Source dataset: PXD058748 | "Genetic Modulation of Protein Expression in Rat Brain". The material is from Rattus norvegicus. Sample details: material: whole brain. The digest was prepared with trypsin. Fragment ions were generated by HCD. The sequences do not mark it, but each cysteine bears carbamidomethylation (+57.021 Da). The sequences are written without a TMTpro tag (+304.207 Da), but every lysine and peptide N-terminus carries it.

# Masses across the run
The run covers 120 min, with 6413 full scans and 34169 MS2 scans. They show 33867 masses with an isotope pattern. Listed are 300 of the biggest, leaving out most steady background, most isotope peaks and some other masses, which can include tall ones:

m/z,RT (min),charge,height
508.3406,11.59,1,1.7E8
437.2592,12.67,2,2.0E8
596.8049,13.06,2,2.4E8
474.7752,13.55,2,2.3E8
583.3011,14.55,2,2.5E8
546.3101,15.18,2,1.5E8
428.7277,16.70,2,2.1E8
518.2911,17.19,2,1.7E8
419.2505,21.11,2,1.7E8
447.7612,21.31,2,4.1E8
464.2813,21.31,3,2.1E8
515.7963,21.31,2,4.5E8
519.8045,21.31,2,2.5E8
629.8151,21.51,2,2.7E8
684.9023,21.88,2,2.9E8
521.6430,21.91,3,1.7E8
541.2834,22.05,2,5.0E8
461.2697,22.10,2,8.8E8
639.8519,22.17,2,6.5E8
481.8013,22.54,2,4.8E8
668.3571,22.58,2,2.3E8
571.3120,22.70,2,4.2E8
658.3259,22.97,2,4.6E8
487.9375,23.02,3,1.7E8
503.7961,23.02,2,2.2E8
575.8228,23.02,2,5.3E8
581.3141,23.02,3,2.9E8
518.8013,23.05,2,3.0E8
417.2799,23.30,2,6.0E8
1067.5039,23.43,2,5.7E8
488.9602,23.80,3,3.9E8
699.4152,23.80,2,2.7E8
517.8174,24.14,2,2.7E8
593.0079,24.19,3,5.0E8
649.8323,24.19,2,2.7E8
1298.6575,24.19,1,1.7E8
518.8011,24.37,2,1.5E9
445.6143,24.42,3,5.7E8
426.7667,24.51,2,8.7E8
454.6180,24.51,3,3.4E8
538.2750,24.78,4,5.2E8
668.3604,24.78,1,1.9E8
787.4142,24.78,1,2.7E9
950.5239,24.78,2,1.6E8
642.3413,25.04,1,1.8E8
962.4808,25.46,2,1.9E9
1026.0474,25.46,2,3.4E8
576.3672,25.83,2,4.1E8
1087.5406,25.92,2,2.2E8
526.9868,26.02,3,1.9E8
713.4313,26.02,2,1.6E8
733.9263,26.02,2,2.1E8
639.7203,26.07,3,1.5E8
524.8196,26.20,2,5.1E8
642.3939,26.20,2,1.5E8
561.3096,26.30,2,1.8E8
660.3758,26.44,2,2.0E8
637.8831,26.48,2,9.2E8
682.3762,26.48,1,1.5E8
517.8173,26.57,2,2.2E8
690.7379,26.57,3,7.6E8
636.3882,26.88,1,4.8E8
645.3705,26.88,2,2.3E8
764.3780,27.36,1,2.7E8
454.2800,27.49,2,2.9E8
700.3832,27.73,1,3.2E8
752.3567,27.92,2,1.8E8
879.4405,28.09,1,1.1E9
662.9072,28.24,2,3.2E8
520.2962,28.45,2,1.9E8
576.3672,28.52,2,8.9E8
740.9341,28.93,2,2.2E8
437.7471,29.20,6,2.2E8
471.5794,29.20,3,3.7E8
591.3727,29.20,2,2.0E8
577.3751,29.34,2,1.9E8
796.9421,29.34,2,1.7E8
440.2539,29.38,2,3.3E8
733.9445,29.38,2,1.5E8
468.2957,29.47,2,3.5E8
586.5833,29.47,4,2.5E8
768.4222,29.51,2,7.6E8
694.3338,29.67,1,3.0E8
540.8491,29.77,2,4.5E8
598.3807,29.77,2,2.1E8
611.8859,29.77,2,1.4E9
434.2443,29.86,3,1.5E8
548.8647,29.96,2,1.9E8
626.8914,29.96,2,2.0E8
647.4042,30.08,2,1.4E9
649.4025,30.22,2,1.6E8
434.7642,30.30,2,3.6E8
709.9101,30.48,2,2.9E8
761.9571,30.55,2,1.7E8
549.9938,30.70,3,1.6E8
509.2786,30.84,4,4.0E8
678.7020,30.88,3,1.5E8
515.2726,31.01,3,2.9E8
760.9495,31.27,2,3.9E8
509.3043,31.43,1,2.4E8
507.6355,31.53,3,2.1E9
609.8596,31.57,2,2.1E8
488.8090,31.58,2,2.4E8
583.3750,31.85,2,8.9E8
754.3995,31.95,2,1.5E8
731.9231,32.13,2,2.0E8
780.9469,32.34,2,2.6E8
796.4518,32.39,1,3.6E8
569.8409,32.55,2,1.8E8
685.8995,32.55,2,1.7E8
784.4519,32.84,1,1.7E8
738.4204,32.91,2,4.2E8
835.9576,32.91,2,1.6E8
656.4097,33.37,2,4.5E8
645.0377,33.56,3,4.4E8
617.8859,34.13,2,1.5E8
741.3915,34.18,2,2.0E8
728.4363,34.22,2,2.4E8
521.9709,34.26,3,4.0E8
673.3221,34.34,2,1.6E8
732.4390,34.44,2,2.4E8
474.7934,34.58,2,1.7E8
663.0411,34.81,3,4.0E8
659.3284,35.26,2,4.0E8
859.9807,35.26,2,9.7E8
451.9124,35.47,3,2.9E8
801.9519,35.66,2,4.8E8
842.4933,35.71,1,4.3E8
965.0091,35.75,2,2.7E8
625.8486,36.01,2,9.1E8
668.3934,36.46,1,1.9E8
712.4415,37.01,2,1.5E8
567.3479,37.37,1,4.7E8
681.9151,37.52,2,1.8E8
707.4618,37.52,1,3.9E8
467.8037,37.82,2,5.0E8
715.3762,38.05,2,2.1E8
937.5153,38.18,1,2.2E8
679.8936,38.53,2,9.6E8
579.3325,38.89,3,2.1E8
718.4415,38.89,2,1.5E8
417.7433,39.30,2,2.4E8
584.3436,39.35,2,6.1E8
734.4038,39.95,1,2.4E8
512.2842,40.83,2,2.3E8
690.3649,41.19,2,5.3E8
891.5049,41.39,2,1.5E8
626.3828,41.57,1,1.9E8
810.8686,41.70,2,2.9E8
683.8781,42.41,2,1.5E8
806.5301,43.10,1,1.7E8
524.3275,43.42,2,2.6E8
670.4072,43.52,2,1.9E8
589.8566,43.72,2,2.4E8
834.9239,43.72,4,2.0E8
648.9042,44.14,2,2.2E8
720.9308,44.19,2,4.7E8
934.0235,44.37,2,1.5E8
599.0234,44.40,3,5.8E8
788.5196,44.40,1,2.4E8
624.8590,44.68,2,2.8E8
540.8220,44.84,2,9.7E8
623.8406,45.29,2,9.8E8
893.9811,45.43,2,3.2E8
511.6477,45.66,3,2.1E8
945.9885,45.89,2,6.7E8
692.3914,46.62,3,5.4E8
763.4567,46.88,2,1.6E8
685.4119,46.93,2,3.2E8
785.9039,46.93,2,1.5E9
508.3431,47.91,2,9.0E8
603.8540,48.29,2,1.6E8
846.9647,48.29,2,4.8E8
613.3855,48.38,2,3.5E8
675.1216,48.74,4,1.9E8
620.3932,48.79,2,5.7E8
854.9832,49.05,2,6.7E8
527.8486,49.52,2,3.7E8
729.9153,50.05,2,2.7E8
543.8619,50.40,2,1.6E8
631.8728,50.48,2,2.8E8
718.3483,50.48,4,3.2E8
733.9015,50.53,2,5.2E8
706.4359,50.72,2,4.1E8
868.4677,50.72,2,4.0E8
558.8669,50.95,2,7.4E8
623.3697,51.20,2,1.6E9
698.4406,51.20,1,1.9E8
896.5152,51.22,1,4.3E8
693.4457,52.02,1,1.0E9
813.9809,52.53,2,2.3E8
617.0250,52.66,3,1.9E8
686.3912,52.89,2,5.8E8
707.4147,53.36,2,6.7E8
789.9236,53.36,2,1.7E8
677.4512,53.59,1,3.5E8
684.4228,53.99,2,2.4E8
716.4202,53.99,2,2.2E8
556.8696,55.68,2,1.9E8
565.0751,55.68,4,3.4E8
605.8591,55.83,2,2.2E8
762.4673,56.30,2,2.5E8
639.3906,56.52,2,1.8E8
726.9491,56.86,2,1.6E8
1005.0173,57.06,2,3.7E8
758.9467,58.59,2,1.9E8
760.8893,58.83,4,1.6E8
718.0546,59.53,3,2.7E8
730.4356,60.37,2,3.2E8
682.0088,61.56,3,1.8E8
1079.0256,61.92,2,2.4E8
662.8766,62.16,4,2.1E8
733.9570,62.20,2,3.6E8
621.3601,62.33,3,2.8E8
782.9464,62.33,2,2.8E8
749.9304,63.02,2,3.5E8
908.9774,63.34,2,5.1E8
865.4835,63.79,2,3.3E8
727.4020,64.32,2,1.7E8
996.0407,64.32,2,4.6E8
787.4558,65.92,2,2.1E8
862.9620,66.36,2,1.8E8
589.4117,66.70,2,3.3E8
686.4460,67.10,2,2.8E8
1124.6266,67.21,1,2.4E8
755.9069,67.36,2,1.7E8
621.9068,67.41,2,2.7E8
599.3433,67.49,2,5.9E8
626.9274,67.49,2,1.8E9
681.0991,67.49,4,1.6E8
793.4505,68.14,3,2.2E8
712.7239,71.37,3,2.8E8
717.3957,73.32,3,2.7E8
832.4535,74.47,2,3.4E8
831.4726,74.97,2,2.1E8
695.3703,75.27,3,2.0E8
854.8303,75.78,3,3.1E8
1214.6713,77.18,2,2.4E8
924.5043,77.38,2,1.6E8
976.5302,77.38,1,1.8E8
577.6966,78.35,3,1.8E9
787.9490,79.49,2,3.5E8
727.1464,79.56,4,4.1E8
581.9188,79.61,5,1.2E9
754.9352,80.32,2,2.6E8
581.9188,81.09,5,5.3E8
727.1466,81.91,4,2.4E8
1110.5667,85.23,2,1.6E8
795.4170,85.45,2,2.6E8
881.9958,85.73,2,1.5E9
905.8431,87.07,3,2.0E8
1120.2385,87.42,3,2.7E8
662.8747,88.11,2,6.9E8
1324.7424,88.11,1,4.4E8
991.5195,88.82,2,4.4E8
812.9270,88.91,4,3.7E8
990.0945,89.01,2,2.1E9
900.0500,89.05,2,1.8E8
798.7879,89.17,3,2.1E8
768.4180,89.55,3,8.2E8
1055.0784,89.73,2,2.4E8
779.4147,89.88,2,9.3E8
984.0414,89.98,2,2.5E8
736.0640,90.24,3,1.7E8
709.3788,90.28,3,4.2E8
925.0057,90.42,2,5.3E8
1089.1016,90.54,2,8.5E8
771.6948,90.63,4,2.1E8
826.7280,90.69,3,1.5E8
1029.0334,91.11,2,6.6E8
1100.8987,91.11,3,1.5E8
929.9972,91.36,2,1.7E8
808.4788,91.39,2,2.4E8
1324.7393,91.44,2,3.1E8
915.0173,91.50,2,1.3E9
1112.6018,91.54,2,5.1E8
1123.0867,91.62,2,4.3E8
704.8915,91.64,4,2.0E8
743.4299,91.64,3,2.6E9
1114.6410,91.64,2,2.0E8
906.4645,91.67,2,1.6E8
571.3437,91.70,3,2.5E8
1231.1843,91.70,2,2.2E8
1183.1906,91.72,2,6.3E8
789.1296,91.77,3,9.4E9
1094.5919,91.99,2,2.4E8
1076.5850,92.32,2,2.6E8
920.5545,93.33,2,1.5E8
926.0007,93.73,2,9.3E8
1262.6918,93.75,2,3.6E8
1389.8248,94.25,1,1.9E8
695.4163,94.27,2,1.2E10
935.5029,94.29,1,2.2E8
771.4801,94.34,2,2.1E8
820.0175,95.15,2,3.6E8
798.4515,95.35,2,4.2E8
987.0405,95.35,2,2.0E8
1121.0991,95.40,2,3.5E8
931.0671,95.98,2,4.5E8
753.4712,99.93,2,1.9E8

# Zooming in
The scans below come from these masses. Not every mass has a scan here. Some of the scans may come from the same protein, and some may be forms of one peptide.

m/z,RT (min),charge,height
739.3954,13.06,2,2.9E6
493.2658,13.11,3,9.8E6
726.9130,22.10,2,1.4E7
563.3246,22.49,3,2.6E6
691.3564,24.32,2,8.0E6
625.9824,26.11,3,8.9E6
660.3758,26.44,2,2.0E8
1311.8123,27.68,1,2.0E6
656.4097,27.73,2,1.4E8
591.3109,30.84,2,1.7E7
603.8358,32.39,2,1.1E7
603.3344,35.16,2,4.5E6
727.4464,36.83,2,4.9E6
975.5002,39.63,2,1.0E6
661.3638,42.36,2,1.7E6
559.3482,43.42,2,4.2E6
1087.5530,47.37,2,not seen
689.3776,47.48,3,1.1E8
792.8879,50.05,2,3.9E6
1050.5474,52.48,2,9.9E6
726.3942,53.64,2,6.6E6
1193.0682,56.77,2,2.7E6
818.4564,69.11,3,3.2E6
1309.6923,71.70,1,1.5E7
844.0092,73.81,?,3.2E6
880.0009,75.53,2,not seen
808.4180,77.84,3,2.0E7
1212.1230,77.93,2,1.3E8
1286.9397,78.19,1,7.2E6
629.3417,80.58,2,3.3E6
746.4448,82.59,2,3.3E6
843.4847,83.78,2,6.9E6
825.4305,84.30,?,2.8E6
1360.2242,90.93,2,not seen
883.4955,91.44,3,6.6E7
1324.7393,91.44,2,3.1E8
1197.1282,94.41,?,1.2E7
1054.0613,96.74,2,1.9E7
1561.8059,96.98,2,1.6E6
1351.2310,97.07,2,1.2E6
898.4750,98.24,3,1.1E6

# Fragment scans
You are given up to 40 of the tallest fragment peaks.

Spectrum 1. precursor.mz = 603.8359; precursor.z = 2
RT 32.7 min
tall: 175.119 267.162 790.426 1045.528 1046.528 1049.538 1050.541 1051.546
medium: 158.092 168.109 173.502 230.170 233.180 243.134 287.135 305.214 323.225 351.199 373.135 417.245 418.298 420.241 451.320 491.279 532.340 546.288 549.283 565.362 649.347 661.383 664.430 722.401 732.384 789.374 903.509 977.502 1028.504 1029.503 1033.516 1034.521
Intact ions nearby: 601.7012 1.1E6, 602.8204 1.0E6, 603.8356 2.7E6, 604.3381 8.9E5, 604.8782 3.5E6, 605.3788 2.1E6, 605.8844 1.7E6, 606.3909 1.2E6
Interpreted peaks: {"y1": 175.119, "y3": 417.245, "y4": 546.288, "y6": 789.374, "b1": 418.298, "b2": 532.340, "b3": 661.383, "b4": 790.426, "b5": 903.509, "y1-NH3": 158.092, "y2-NH3": 287.135, "internal-NEE": 373.135, "cleaved tag": 305.214}
Top hit: INEEIER - weak, 55% / LNEELER - weak, 40%
From: Cullin-3 (Cul3, B5DF89) (or a close relative)

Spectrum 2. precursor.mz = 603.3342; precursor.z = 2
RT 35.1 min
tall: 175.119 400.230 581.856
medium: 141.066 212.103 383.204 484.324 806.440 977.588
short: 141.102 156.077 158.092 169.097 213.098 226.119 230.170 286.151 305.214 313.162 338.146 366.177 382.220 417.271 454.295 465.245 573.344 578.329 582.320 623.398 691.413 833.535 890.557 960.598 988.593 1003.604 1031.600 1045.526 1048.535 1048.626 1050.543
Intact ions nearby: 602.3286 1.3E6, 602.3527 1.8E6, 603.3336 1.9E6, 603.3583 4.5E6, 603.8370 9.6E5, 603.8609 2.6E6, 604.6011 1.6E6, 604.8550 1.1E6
Interpreted peaks: {"y1": 175.119, "y3": 400.230, "b1": 465.245, "b2": 578.329, "b3": 691.413, "b4": 806.440, "y1-NH3": 158.092, "y2-NH3": 286.151, "y3-H2O": 382.220, "y3-NH3": 383.204, "internal-PQ": 226.119, "cleaved tag": 305.214}
Top hit: CLLDPQR - strong, 90%
From: Amyloid beta precursor like protein 1 (Aplp1, A6J9X4)

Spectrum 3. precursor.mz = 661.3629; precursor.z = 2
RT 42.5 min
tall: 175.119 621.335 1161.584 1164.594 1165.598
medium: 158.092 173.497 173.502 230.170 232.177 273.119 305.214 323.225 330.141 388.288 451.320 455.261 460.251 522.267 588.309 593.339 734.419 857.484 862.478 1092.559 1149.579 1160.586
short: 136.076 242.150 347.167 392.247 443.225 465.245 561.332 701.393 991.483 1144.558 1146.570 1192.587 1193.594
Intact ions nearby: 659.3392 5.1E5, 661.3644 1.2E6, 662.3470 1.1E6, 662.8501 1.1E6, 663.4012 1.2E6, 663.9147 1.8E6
Interpreted peaks: {"y1": 175.119, "y3": 347.167, "y4": 460.251, "y5": 588.309, "y6": 701.393, "y8": 857.484, "b1": 465.245, "b2": 522.267, "b3": 621.335, "b4": 734.419, "b5": 862.478, "y1-NH3": 158.092, "y2-NH3": 273.119, "y3-NH3": 330.141, "y4-NH3": 443.225, "a3": 593.339, "cleaved tag": 305.214}
Top hit: CGVLQIGDR - very strong, 99%
From: Glutamate receptor-interacting protein 1 (Grip1, P97879)

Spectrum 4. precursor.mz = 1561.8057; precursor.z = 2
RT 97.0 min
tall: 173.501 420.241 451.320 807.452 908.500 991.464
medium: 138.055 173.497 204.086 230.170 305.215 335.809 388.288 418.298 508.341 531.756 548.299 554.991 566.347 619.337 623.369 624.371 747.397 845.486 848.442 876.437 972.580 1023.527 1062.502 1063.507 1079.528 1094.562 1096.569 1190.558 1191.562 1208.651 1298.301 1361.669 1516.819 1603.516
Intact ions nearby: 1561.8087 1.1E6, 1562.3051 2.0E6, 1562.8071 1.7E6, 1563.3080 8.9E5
Interpreted peaks: {"y1": 451.320, "y2": 566.347, "y3": 623.369, "y5": 807.452, "y6": 908.500, "y7": 1023.527, "y8": 1094.562, "b1": 420.241, "b2": 548.299, "b3": 619.337, "b4": 747.397, "b5": 876.437, "b6": 991.464, "b7": 1062.502, "b8": 1190.558, "a5": 848.442, "cleaved tag": 305.215, "b8 13C": 1191.562}
Top hit: DQAQEDAQVAAEILEIADTPSGDK - very strong, 99%
From: Annexin A6 (Anxa6, P48037)

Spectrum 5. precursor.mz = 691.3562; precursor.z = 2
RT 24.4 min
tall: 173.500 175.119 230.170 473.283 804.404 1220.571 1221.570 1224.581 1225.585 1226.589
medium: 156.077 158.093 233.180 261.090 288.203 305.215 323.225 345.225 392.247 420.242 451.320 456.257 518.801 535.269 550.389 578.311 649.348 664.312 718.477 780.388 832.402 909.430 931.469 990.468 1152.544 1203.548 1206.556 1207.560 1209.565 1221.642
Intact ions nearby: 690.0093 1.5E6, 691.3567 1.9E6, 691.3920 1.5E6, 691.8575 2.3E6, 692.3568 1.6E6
Interpreted peaks: {"y1": 175.119, "y2": 288.203, "y3": 345.225, "y4": 473.283, "y7": 804.404, "y9": 990.468, "b1": 392.247, "b3": 578.311, "b4": 649.348, "b5": 780.388, "b6": 909.430, "y1-NH3": 158.093, "y4-NH3": 456.257, "cleaved tag": 305.215}
Top hit: SGEAMEQGLR - very strong, 99%
From: Uracil phosphoribosyltransferase homolog (Uprt, A0A8I6G3Q5)
Likely co-fragmented peptide: DDEPAVK (2+), giving y1 451.320, b2 535.269, y2 550.389, b3 664.312, y4 718.477, b5 832.402, b6 931.469

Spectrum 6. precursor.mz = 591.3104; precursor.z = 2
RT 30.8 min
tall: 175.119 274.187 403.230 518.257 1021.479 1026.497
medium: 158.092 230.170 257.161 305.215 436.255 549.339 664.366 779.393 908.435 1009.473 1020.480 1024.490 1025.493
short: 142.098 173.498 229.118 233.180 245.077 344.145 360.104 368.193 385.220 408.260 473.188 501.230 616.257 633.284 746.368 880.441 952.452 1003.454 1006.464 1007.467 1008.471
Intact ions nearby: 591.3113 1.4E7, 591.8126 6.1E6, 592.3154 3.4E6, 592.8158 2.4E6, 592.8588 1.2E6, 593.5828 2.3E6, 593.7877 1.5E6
Interpreted peaks: {"y1": 175.119, "y2": 274.187, "y3": 403.230, "y4": 518.257, "y5": 633.284, "y6": 746.368, "b1": 436.255, "b2": 549.339, "b3": 664.366, "b4": 779.393, "b5": 908.435, "y1-NH3": 158.092, "y2-NH3": 257.161, "y3-H2O": 385.220, "y4-NH3": 501.230, "y5-NH3": 616.257, "a1": 408.260, "a5": 880.441, "internal-ID": 229.118, "internal-DE": 245.077, "internal-IDD": 344.145, "internal-DDE": 360.104, "internal-IDDE": 473.188, "cleaved tag": 305.215}
Top hit: MIDDEVR - very strong, 99%
From: AFG3 like matrix AAA peptidase subunit 2 (Afg3l2, F1LN92)

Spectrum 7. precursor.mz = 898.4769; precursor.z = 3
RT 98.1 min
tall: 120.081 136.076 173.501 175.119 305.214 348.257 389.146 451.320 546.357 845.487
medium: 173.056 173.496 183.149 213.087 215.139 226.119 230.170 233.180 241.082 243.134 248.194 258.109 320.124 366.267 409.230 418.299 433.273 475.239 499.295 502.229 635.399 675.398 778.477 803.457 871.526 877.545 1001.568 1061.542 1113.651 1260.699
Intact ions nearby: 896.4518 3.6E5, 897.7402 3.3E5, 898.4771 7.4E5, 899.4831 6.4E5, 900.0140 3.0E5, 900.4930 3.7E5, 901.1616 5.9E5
Interpreted peaks: {"y3": 409.230, "y5": 635.399, "y7": 871.526, "y9": 1113.651, "b1": 418.299, "b2": 546.357, "b3": 675.398, "b4": 803.457, "b6": 1061.542, "Imm-Y": 136.076, "cleaved tag": 305.214}
Top hit: LQEQEELENYIEHVLLHRP - very strong, 99%
From: Neurosecretory protein VGF (Vgf, P20156)

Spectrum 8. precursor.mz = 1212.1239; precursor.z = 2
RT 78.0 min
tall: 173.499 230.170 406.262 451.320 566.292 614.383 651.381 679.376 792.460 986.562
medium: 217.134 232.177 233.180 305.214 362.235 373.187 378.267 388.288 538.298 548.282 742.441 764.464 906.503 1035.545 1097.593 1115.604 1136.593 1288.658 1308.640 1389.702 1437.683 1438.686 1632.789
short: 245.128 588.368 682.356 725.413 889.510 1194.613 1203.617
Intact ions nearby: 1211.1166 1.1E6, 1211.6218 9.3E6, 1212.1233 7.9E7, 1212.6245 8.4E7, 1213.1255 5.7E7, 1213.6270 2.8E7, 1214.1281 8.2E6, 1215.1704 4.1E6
Interpreted peaks: {"y1": 451.320, "y2": 614.383, "y3": 742.441, "y4": 889.510, "y5": 986.562, "y6": 1115.604, "b1": 406.262, "b2": 566.292, "b3": 679.376, "b4": 792.460, "b5": 906.503, "b6": 1035.545, "b7": 1136.593, "b9": 1308.640, "b10": 1437.683, "y3-NH3": 725.413, "y6-H2O": 1097.593, "b2-H2O": 548.282, "a1": 378.267, "a2": 538.298, "a3": 651.381, "a4": 764.464, "p-NH3++": 1203.617, "internal-PF-CO": 217.134, "internal-PF": 245.128, "internal-PFQ": 373.187, "cleaved tag": 305.214, "b10 13C": 1438.686}
Top hit: TCLLNETGDEPFQYK - very strong, 99%
From: Glutamine synthetase (Glul, P09606)

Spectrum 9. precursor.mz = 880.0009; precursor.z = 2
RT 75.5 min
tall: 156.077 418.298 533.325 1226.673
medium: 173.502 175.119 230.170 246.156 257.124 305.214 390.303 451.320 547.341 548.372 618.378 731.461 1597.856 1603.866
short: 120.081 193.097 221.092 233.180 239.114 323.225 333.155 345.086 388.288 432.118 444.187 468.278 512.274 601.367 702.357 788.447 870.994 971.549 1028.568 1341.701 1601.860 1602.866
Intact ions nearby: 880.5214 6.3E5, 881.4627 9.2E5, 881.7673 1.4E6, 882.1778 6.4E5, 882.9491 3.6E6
Interpreted peaks: {"y1": 175.119, "y2": 246.156, "y5": 601.367, "y9": 971.549, "y10": 1028.568, "y12": 1226.673, "y13": 1341.701, "b1": 418.298, "b2": 533.325, "b5": 788.447, "a1": 390.303, "p-H2O++": 870.994, "cleaved tag": 305.214}
Top hit: LDPTGPSSVLLEAR - very strong, 99%
From: Synaptojanin-2 (Synj2, O55207)

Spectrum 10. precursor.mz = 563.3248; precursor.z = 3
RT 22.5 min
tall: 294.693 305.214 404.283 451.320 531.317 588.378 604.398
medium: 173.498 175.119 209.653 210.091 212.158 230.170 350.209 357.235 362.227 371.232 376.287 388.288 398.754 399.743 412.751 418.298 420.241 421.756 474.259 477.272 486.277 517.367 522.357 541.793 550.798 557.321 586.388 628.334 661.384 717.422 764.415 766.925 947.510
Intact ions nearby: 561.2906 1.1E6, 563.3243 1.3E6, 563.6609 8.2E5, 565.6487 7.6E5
Interpreted peaks: {"y1": 451.320, "y2": 588.378, "y2++": 294.693, "y3": 717.422, "y5": 947.510, "y5++": 474.259, "b1": 404.283, "b2": 517.367, "b3": 604.398, "b4++": 371.232, "b5++": 421.756, "b6++": 486.277, "b7++": 550.798, "y3-H2O++": 350.209, "b3-H2O": 586.388, "b4-H2O++": 362.227, "b5-H2O++": 412.751, "b6-H2O++": 477.272, "b7-H2O++": 541.793, "a1": 376.287, "p-H2O+++": 557.321, "cleaved tag": 305.214}
Top hit: VLSHTEEHK - very strong, 99%
From: Very-long-chain (3R)-3-hydroxyacyl-CoA dehydratase (rCG_52580, A6IRH5)

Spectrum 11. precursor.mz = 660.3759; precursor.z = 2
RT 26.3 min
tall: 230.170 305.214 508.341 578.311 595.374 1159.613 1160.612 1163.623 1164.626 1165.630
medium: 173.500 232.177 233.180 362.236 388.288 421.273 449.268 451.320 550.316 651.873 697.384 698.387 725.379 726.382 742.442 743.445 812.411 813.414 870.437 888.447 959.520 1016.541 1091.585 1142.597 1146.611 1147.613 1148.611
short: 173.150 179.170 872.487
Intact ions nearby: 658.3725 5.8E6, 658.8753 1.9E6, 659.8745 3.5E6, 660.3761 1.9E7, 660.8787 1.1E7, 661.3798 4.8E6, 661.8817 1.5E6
Interpreted peaks: {"y1": 451.320, "y2": 508.341, "y3": 595.374, "y4": 742.442, "b1": 362.236, "b2": 449.268, "b3": 578.311, "b4": 725.379, "b5": 812.411, "a2": 421.273, "a3": 550.316, "a4": 697.384, "cleaved tag": 305.214}
Top hit: GSEFSGK - very strong, 99%
From: Receptor-type tyrosine-protein phosphatase zeta (Ptprz1, Q62656)

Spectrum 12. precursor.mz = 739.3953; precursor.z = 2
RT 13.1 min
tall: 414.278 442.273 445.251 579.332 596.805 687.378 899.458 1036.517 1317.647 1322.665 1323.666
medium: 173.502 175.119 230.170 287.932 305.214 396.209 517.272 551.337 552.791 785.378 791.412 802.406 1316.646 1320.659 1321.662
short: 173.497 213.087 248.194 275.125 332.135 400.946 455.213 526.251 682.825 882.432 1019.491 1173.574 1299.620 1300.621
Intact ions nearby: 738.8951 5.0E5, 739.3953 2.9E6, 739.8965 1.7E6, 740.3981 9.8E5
Interpreted peaks: {"y1": 175.119, "y4": 445.251, "y6": 687.378, "y7": 802.406, "y8": 899.458, "y9": 1036.517, "b1": 442.273, "b2": 579.332, "b4": 791.412, "b6++": 517.272, "b7++": 552.791, "y7-NH3": 785.378, "y8-NH3": 882.432, "y9-NH3": 1019.491, "a1": 414.278, "a2": 551.337, "internal-PD": 213.087, "internal-PDLE": 455.213, "internal-PDLEA": 526.251, "cleaved tag": 305.214}
Top hit: HHPDLEAQAR - very strong, 99%
From: Neurosecretory protein VGF (Vgf, P20156)

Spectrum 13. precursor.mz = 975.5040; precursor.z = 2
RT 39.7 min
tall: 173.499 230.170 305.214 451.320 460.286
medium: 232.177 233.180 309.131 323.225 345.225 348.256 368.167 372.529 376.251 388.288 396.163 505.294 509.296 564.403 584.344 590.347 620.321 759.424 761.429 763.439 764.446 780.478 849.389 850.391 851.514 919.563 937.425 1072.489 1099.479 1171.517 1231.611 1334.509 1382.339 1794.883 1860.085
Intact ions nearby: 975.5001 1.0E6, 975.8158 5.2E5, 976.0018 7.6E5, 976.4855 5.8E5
Interpreted peaks: {"y1": 451.320, "y2": 564.403, "y4": 780.478, "y5": 851.514, "b1": 376.251, "b2": 505.294, "b3": 620.321, "b5": 849.389, "b7": 1099.479, "a1": 348.256, "cleaved tag": 305.214}
Top hit: AEDNDSYASEIK - very strong, 99%
From: Microtubule crosslinking factor 2 (Mtcl2, A0A8I5ZZ05)

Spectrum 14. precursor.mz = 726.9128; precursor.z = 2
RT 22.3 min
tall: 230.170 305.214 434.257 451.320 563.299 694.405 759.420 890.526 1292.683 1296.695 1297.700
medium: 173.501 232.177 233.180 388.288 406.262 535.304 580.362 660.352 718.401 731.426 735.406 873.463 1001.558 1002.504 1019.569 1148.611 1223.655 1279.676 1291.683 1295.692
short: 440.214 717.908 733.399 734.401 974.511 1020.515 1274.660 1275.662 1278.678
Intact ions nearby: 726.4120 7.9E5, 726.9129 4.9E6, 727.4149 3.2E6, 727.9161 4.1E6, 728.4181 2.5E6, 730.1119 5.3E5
Interpreted peaks: {"y1": 451.320, "y2": 580.362, "y3": 694.405, "y5": 890.526, "y6": 1019.569, "b1": 434.257, "b2": 563.299, "b3": 660.352, "b4": 759.420, "b5": 873.463, "b6": 1002.504, "y6-H2O": 1001.558, "a1": 406.262, "a2": 535.304, "a4": 731.426, "a6": 974.511, "p-H2O++": 717.908, "p-NH3++": 718.401, "internal-EPVN": 440.214, "cleaved tag": 305.214}
Top hit: EEPVNEK - very strong, 99%
From: AFG3 like matrix AAA peptidase subunit 2 (Afg3l2, F1LN92)

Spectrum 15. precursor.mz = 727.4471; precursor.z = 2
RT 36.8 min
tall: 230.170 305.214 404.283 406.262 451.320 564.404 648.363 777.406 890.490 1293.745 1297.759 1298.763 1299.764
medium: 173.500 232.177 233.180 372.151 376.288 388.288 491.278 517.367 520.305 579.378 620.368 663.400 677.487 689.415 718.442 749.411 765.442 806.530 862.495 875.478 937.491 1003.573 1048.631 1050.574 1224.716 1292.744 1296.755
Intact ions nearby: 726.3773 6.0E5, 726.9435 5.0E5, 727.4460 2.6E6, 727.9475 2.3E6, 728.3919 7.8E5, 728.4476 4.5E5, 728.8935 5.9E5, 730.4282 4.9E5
Interpreted peaks: {"y1": 451.320, "y2": 564.404, "y3": 677.487, "y4": 806.530, "y6": 1048.631, "b1": 406.262, "b2": 520.305, "b3": 648.363, "b4": 777.406, "b5": 890.490, "b6": 1003.573, "a3": 620.368, "a4": 749.411, "a5": 862.495, "p-H2O++": 718.442, "internal-NQE": 372.151, "cleaved tag": 305.214}
Top hit: TNQEILK - weak, 60% / TNQELLK - very weak, 35%
From: Transmembrane protein 214 (Tmem214, A1L1L2) (or a close relative)

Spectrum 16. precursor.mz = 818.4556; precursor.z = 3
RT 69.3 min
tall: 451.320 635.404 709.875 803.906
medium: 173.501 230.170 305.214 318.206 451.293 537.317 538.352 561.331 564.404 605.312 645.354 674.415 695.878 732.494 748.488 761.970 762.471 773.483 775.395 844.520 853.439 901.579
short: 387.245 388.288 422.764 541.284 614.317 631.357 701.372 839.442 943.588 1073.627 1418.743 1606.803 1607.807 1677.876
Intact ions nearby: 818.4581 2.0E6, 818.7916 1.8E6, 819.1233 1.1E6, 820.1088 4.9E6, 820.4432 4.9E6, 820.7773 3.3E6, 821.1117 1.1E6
Interpreted peaks: {"y1": 451.320, "y2": 538.352, "y3": 635.404, "y3++": 318.206, "y4": 748.488, "b5": 901.579, "b5++": 451.293, "b7": 1073.627, "b7++": 537.317, "b9++": 645.354, "b10": 1418.743, "b10++": 709.875, "b11++": 775.395, "b12": 1606.803, "b12++": 803.906, "b13++": 853.439, "cleaved tag": 305.214, "b12 13C": 1607.807}
Top hit: RVILDGDSEEMGVIPSK - very strong, 99%
From: Disks large homolog 2 (Dlg2, Q63622)

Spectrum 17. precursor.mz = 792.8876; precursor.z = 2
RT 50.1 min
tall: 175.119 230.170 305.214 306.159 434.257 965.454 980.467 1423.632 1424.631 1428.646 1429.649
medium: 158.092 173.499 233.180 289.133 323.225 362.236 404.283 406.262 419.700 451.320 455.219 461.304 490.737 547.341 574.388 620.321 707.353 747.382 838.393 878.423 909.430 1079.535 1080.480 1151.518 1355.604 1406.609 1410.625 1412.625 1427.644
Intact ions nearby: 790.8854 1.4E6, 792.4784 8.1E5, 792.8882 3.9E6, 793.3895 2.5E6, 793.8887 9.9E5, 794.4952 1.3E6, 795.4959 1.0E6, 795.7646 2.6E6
Interpreted peaks: {"y1": 175.119, "y2": 306.159, "y7": 747.382, "y8": 878.423, "y9": 965.454, "y10": 1080.480, "y11": 1151.518, "b1": 434.257, "b3": 620.321, "b4": 707.353, "b5": 838.393, "b6": 909.430, "b7": 980.467, "b8": 1079.535, "y1-NH3": 158.092, "y2-NH3": 289.133, "a1": 406.262, "cleaved tag": 305.214}
Top hit: EADSMAAVAEMR - very strong, 99%
From: Ecotropic viral integration site 5-like (Evi5l, A0A0G2K1A4)

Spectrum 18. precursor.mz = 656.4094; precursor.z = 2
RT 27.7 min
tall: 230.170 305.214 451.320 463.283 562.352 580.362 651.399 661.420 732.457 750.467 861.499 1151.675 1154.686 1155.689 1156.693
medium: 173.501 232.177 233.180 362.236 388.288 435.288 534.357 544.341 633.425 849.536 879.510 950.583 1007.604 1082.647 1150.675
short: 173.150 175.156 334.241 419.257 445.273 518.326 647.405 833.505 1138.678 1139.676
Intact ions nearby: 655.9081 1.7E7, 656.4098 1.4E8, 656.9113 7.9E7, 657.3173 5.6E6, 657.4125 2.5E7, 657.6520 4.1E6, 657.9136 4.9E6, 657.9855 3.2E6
Interpreted peaks: {"y1": 451.320, "y2": 580.362, "y3": 651.399, "y4": 750.467, "y5": 849.536, "y6": 950.583, "b1": 362.236, "b2": 463.283, "b3": 562.352, "b4": 661.420, "b5": 732.457, "b6": 861.499, "b2-H2O": 445.273, "b3-H2O": 544.341, "a1": 334.241, "a2": 435.288, "a3": 534.357, "a4": 633.425, "a6": 833.505, "p-H2O++": 647.405, "cleaved tag": 305.214}
Top hit: GTVVAEK - very strong, 99%
From: Coronin-1A (Coro1a, Q91ZN1)

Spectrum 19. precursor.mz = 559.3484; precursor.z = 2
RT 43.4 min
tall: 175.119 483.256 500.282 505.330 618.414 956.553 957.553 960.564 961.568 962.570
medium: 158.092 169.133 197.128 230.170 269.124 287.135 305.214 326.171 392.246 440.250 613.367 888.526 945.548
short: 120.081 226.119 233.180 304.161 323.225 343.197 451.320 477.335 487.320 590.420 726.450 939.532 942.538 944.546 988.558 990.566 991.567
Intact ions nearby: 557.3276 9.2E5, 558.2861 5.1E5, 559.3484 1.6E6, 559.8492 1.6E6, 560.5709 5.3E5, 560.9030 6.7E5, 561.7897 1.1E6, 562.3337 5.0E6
Interpreted peaks: {"y1": 175.119, "y2": 304.161, "y4": 500.282, "y5": 613.367, "y6": 726.450, "b1": 392.246, "b2": 505.330, "b3": 618.414, "y1-NH3": 158.092, "y2-NH3": 287.135, "y4-NH3": 483.256, "b2-H2O": 487.320, "a2": 477.335, "a3": 590.420, "internal-PV-CO": 169.133, "internal-PV": 197.128, "internal-PVE": 326.171, "cleaved tag": 305.214}
Top hit: SIIPVER - strong, 90% / SLIPVER - very weak, 10%
From: Receptor-type tyrosine-protein phosphatase zeta (Ptprz1, Q62656)

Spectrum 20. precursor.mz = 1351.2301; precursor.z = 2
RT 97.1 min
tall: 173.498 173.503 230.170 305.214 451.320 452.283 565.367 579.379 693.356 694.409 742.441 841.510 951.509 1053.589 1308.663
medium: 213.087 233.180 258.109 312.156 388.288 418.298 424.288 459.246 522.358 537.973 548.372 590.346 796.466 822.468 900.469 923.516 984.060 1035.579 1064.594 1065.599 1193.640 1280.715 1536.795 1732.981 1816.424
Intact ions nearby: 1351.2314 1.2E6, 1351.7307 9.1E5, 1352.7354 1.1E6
Interpreted peaks: {"y1": 451.320, "y2": 522.358, "y3": 579.379, "y4": 742.441, "y5": 841.510, "y7": 1053.589, "y9": 1280.715, "b1": 452.283, "b2": 565.367, "b3": 694.409, "b4": 822.468, "b5": 951.509, "b6": 1064.594, "b7": 1193.640, "b8": 1308.663, "y7-H2O": 1035.579, "a1": 424.288, "a5": 923.516, "internal-PD": 213.087, "internal-EQ": 258.109, "internal-PDV": 312.156, "cleaved tag": 305.214, "b6 13C": 1065.599}
Top hit: FLEQELEDINIPDVYGAK - very strong, 99%
From: Phospholipid transfer protein (Pltp, E9PSP1)

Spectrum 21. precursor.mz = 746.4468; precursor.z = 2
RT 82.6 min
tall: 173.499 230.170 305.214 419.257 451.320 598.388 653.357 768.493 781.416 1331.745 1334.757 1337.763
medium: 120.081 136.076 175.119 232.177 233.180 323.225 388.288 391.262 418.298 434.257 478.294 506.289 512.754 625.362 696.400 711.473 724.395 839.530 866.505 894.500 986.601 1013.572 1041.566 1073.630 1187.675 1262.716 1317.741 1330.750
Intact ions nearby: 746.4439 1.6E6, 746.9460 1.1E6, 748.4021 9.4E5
Interpreted peaks: {"y1": 451.320, "y2": 598.388, "y3": 711.473, "y4": 768.493, "y5": 839.530, "y6": 986.601, "y7": 1073.630, "b1": 419.257, "b2": 506.289, "b3": 653.357, "b4": 724.395, "b5": 781.416, "b6": 894.500, "b7": 1041.566, "a1": 391.262, "a2": 478.294, "a3": 625.362, "a4": 696.400, "a6": 866.505, "a7": 1013.572, "Imm-F": 120.081, "cleaved tag": 305.214}
Top hit: NSFAGLFK - very strong, 99%
From: Leucine-rich repeat transmembrane neuronal protein 1 (Lrrtm1, D4A6D8)

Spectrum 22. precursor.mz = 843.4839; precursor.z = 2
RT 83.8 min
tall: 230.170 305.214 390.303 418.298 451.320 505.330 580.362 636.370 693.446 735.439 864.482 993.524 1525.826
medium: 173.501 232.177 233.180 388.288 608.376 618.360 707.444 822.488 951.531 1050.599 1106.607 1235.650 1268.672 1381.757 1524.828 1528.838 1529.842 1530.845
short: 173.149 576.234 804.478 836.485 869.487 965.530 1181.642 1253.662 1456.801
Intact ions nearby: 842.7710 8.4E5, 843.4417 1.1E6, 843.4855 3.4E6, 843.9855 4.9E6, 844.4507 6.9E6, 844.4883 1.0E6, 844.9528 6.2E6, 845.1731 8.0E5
Interpreted peaks: {"y1": 451.320, "y2": 580.362, "y3": 693.446, "y4": 822.488, "y5": 951.531, "y6": 1050.599, "y7": 1181.642, "y8": 1268.672, "b1": 418.298, "b2": 505.330, "b3": 636.370, "b4": 735.439, "b5": 864.482, "b6": 993.524, "b7": 1106.607, "b8": 1235.650, "y4-H2O": 804.478, "b3-H2O": 618.360, "a1": 390.303, "a3": 608.376, "a4": 707.444, "a5": 836.485, "a6": 965.530, "cleaved tag": 305.214}
Top hit: ISMVEELEK - very strong, 99%
From: Lysine--tRNA ligase (Kars1, Q5XIM7)

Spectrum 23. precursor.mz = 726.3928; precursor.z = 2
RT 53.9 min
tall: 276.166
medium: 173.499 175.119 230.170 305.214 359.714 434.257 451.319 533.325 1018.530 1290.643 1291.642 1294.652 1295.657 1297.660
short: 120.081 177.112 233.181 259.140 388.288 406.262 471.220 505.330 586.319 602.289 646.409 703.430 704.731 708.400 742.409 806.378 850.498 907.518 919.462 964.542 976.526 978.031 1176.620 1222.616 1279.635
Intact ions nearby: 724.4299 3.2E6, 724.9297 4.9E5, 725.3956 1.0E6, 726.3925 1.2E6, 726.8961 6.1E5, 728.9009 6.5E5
Interpreted peaks: {"y1": 175.119, "y2": 276.166, "y6": 602.289, "y8": 806.378, "y9": 919.462, "y10": 1018.530, "b1": 434.257, "b2": 533.325, "b3": 646.409, "b4": 703.430, "b5": 850.498, "b6": 907.518, "b7": 964.542, "b9": 1176.620, "y2-NH3": 259.140, "y4-NH3": 471.220, "a1": 406.262, "a2": 505.330, "Imm-F": 120.081, "cleaved tag": 305.214}
Top hit: EVLGFGGPDTR - very strong, 99%
From: 1-phosphatidylinositol 4,5-bisphosphate phosphodiesterase beta-3 (Plcb3, Q99JE6)

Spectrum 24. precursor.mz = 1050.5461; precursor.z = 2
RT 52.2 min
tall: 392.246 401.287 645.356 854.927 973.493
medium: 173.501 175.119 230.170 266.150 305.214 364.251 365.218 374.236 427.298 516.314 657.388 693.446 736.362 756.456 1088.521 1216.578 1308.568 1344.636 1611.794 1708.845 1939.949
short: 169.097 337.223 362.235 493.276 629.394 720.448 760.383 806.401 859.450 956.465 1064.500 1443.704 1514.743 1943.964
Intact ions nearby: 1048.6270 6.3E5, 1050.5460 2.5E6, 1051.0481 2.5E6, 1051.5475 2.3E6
Interpreted peaks: {"y1": 175.119, "y3": 401.287, "y4": 516.314, "y5": 645.356, "y6": 760.383, "y7": 859.450, "y8": 973.493, "y9": 1088.521, "y10": 1216.578, "y11": 1344.636, "y12": 1443.704, "y13": 1514.743, "y14": 1611.794, "y14++": 806.401, "y15": 1708.845, "y15++": 854.927, "b1": 392.246, "b4": 657.388, "b5": 756.456, "y8-NH3": 956.465, "a1": 364.251, "a4": 629.394, "internal-PA": 169.097, "internal-PPA": 266.150, "internal-PPAV": 365.218, "internal-PPAVQ": 493.276, "cleaved tag": 305.214}
Top hit: SPPAVQQDNVDEDLIR - very strong, 99%
From: Ubiquitin-like modifier-activating enzyme 1 (Uba1, Q5U300)

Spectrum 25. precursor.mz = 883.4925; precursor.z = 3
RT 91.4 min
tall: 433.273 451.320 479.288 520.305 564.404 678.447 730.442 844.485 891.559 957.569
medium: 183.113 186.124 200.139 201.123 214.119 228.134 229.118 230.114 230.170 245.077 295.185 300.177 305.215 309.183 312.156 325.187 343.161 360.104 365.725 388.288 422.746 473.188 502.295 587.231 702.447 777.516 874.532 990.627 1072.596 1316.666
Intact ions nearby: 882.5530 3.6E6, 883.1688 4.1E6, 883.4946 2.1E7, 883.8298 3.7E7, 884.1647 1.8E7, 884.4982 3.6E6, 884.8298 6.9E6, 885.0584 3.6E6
Interpreted peaks: {"y1": 451.320, "y2": 564.404, "y3": 678.447, "y4": 777.516, "y5": 891.559, "y6": 990.627, "b1": 433.273, "b2": 520.305, "b4": 730.442, "b5": 844.485, "b6": 957.569, "b7": 1072.596, "b9": 1316.666, "y5-NH3": 874.532, "b2-H2O": 502.295, "a4": 702.447, "internal-VN-CO": 186.124, "internal-IN-CO": 200.139, "internal-ID-CO": 201.123, "internal-VN": 214.119, "internal-IN": 228.134, "internal-ID": 229.118, "internal-TQ": 230.114, "internal-DE": 245.077, "internal-PIN": 325.187, "internal-NID": 343.161, "internal-DED": 360.104, "internal-IDED": 473.188, "cleaved tag": 305.215}
Top hit: QSPINIDEDLTQVNVNLK - very strong, 99%
From: Receptor-type tyrosine-protein phosphatase zeta (Ptprz1, Q62656)

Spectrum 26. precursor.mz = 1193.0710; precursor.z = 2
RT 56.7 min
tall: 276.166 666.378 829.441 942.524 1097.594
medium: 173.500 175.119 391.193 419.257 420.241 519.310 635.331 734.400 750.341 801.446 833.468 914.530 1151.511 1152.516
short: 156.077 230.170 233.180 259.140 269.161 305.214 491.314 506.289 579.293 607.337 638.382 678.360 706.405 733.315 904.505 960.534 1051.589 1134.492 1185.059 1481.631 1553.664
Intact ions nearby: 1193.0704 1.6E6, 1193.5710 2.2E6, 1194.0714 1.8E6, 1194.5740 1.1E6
Interpreted peaks: {"y1": 175.119, "y2": 276.166, "y3": 391.193, "y6": 750.341, "y9": 1151.511, "y13": 1481.631, "b1": 419.257, "b2": 506.289, "b3": 635.331, "b4": 734.400, "b5": 833.468, "b6": 904.505, "y2-NH3": 259.140, "y6-NH3": 733.315, "y9-NH3": 1134.492, "a3": 607.337, "a4": 706.405, "cleaved tag": 305.214, "y9 13C": 1152.516}
Top hit: NSEVVAGTGDQCLPFDDTR - very strong, 99%
From: Teneurin transmembrane protein 4 (Tenm4, A0ABK0LJN5)

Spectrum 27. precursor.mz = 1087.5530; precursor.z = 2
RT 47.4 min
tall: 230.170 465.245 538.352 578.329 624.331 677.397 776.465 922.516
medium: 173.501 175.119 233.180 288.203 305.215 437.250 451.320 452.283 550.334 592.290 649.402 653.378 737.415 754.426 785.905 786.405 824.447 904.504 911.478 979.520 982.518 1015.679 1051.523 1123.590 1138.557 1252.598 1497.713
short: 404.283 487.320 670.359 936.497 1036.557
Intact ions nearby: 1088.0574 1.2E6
Interpreted peaks: {"y1": 451.320, "y2": 538.352, "y3": 653.378, "y4": 754.426, "y6": 922.516, "y7": 1036.557, "y8": 1123.590, "y11": 1497.713, "b1": 465.245, "b2": 578.329, "b3": 677.397, "b4": 776.465, "b5": 936.497, "b6": 1051.523, "b7": 1138.557, "b8": 1252.598, "y6-H2O": 904.504, "a1": 437.250, "a2": 550.334, "a3": 649.402, "cleaved tag": 305.215}
Top hit: CLVVCDSNPATDSK - very strong, 99%
From: Similar to cerebellin 4 (Cbln4, A6KKW1)

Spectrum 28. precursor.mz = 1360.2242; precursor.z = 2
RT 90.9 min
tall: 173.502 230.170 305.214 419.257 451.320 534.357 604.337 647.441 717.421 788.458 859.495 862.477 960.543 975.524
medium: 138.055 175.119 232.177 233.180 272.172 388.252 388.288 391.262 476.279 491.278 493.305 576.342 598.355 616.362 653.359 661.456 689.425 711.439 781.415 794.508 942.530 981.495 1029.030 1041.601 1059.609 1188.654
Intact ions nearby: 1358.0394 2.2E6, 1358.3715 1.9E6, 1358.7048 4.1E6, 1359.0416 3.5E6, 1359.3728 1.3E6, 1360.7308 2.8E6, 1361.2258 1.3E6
Interpreted peaks: {"y1": 451.320, "y2": 598.355, "y3": 711.439, "b1": 419.257, "b2": 476.279, "b3": 604.337, "b4": 717.421, "b5": 788.458, "b6": 859.495, "b7": 960.543, "b8": 1059.609, "b9": 1188.654, "y2-CH4SO": 534.357, "y3-CH4SO": 647.441, "y4-CH4SO": 794.508, "b7-H2O": 942.530, "b8-H2O": 1041.601, "a1": 391.262, "a3": 576.342, "a4": 689.425, "cleaved tag": 305.214}
Top hit: NGQLAATVETAGDSELFLM[Oxidation]K - very strong, 99%
From: Fascin (Fscn1, P85845)

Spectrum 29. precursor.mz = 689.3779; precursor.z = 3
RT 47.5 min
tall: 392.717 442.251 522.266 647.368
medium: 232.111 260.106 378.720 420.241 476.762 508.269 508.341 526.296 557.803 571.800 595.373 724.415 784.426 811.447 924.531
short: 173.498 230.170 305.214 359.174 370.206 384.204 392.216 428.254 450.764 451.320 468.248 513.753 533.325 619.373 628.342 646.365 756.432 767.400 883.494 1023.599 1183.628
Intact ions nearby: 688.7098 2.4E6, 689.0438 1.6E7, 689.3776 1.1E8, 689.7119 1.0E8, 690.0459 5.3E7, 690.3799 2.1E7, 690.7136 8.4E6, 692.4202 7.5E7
Interpreted peaks: {"y1": 451.320, "y2": 508.341, "y3": 595.373, "y4": 724.415, "y5": 811.447, "y6": 924.531, "y7": 1023.599, "y8": 1183.628, "y11++": 767.400, "b1": 420.241, "b2": 533.325, "b3": 647.368, "b4": 784.426, "b4++": 392.717, "b5": 883.494, "b5++": 442.251, "b6++": 522.266, "b7++": 571.800, "b8++": 628.342, "b4-NH3++": 384.204, "b6-NH3++": 513.753, "a3": 619.373, "a4": 756.432, "internal-VC-CO": 232.111, "internal-VC": 260.106, "internal-VCV": 359.174, "cleaved tag": 305.214}
Top hit: DLNHVCVISESGK - very strong, 99%
From: Hypoxanthine-guanine phosphoribosyltransferase (Hprt1, P27605)

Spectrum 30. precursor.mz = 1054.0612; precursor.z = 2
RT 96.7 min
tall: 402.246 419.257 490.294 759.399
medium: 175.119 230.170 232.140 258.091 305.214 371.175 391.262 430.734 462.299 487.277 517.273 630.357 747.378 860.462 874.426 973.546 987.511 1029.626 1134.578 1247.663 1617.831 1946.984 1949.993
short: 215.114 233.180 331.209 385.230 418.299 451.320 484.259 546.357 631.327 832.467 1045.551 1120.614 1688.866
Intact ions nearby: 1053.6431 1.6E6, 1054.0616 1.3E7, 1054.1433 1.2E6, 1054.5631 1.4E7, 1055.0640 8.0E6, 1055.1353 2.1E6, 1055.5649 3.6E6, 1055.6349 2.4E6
Interpreted peaks: {"y1": 175.119, "y2": 232.140, "y3": 331.209, "y4": 402.246, "y5": 517.273, "y6": 630.357, "y7": 759.399, "y8": 874.426, "y9": 987.511, "y10": 1134.578, "y11": 1247.663, "y14": 1617.831, "y15": 1688.866, "b1": 419.257, "b2": 490.294, "b4": 747.378, "b5": 860.462, "b6": 973.546, "b7": 1120.614, "y2-NH3": 215.114, "a1": 391.262, "a2": 462.299, "a5": 832.467, "p-NH3++": 1045.551, "internal-PC": 258.091, "internal-PCI": 371.175, "internal-PCIL": 484.259, "internal-PCILF": 631.327, "cleaved tag": 305.214}
Top hit: NAPCILFIDEIDAVGR - very strong, 99%
From: AFG3 like matrix AAA peptidase subunit 2 (Afg3l2, F1LN92)

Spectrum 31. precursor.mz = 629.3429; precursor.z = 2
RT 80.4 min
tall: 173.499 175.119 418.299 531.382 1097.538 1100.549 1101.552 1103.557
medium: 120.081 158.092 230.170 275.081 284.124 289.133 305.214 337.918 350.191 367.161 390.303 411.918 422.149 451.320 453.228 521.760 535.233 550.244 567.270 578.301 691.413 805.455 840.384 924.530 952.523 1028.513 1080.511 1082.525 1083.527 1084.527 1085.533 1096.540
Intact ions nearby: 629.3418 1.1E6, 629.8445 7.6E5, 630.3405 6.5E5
Interpreted peaks: {"y1": 175.119, "y3": 453.228, "y4": 567.270, "y6": 840.384, "b1": 418.299, "b2": 531.382, "b3": 691.413, "b4": 805.455, "b5": 952.523, "y1-NH3": 158.092, "y2-NH3": 289.133, "y4-NH3": 550.244, "a1": 390.303, "a5": 924.530, "internal-CNF": 422.149, "internal-LCNF": 535.233, "Imm-F": 120.081, "cleaved tag": 305.214}
Top hit: LLCNFMR - very strong, 99%
From: Proteasome subunit alpha type-1 (Psma1, P18420)

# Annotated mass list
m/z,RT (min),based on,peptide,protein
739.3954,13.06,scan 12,HHPDLEAQAR,Vgf
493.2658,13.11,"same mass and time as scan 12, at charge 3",HHPDLEAQAR,Vgf
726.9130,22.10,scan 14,EEPVNEK,Afg3l2
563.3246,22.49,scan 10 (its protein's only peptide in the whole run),VLSHTEEHK,Very-long-chain (3R)-3-hydroxyacyl-CoA dehydratase (A6IRH5) (rests on one peptide)
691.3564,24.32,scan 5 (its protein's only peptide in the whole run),SGEAMEQGLR,Uprt (rests on one peptide)
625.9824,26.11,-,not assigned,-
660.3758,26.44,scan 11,GSEFSGK,Ptprz1
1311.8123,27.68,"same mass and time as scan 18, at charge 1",GTVVAEK,Coro1a
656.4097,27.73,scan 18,GTVVAEK,Coro1a
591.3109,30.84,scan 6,MIDDEVR,Afg3l2
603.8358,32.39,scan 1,INEEIER (I or L uncertain),Cul3 (or a close relative)
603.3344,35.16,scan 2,CLLDPQR,Aplp1
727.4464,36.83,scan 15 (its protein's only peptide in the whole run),TNQEILK (I or L uncertain),Tmem214 (or a close relative) (rests on one peptide)
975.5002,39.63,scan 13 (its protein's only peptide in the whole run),AEDNDSYASEIK,Mtcl2 (rests on one peptide)
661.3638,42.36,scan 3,CGVLQIGDR,Grip1
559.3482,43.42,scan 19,SIIPVER,Ptprz1
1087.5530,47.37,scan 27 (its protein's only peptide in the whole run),CLVVCDSNPATDSK,Cbln4 (rests on one peptide)
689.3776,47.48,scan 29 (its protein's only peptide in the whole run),DLNHVCVISESGK,Hprt1 (rests on one peptide)
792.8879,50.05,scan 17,EADSMAAVAEMR,Evi5l
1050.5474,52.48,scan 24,SPPAVQQDNVDEDLIR,Uba1
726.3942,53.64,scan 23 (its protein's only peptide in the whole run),EVLGFGGPDTR,Plcb3 (rests on one peptide)
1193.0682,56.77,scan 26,NSEVVAGTGDQCLPFDDTR,Tenm4
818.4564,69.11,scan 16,RVILDGDSEEMGVIPSK,Dlg2
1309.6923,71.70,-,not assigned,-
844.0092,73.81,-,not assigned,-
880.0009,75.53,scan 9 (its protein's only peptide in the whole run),LDPTGPSSVLLEAR,Synj2 (rests on one peptide)
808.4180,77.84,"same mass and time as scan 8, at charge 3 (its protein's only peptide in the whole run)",TCLLNETGDEPFQYK,Glul (rests on one peptide)
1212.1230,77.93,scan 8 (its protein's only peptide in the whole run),TCLLNETGDEPFQYK,Glul (rests on one peptide)
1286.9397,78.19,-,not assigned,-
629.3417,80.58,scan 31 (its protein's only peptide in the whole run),LLCNFMR,Psma1 (rests on one peptide)
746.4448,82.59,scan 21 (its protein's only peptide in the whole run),NSFAGLFK,Lrrtm1 (rests on one peptide)
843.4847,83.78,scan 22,ISMVEELEK,Kars1
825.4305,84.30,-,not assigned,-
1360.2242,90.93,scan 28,NGQLAATVETAGDSELFLM[Oxidation]K,Fscn1
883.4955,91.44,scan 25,QSPINIDEDLTQVNVNLK,Ptprz1
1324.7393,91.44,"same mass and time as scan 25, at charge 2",QSPINIDEDLTQVNVNLK,Ptprz1
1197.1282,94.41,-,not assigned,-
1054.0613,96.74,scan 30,NAPCILFIDEIDAVGR,Afg3l2
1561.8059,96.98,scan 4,DQAQEDAQVAAEILEIADTPSGDK,Anxa6
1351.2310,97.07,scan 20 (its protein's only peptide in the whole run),FLEQELEDINIPDVYGAK,Pltp (rests on one peptide)
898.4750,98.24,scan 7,LQEQEELENYIEHVLLHRP,Vgf

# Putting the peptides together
- Scans 6, 14 and 30: 3 peptides of AFG3 like matrix AAA peptidase subunit 2 (Afg3l2, F1LN92). These scans cover residues 398-413, 695-701 and 793-799 of its 802 residues.
- Scans 7 and 12: 2 peptides of Neurosecretory protein VGF (Vgf, P20156). These scans cover residues 577-586 and 599-617 of its 617 residues.
- Scans 11, 19 and 25: 3 peptides of Receptor-type tyrosine-protein phosphatase zeta (Ptprz1, Q62656). These scans cover residues 61-78, 486-492 and 2057-2063 of its 2316 residues.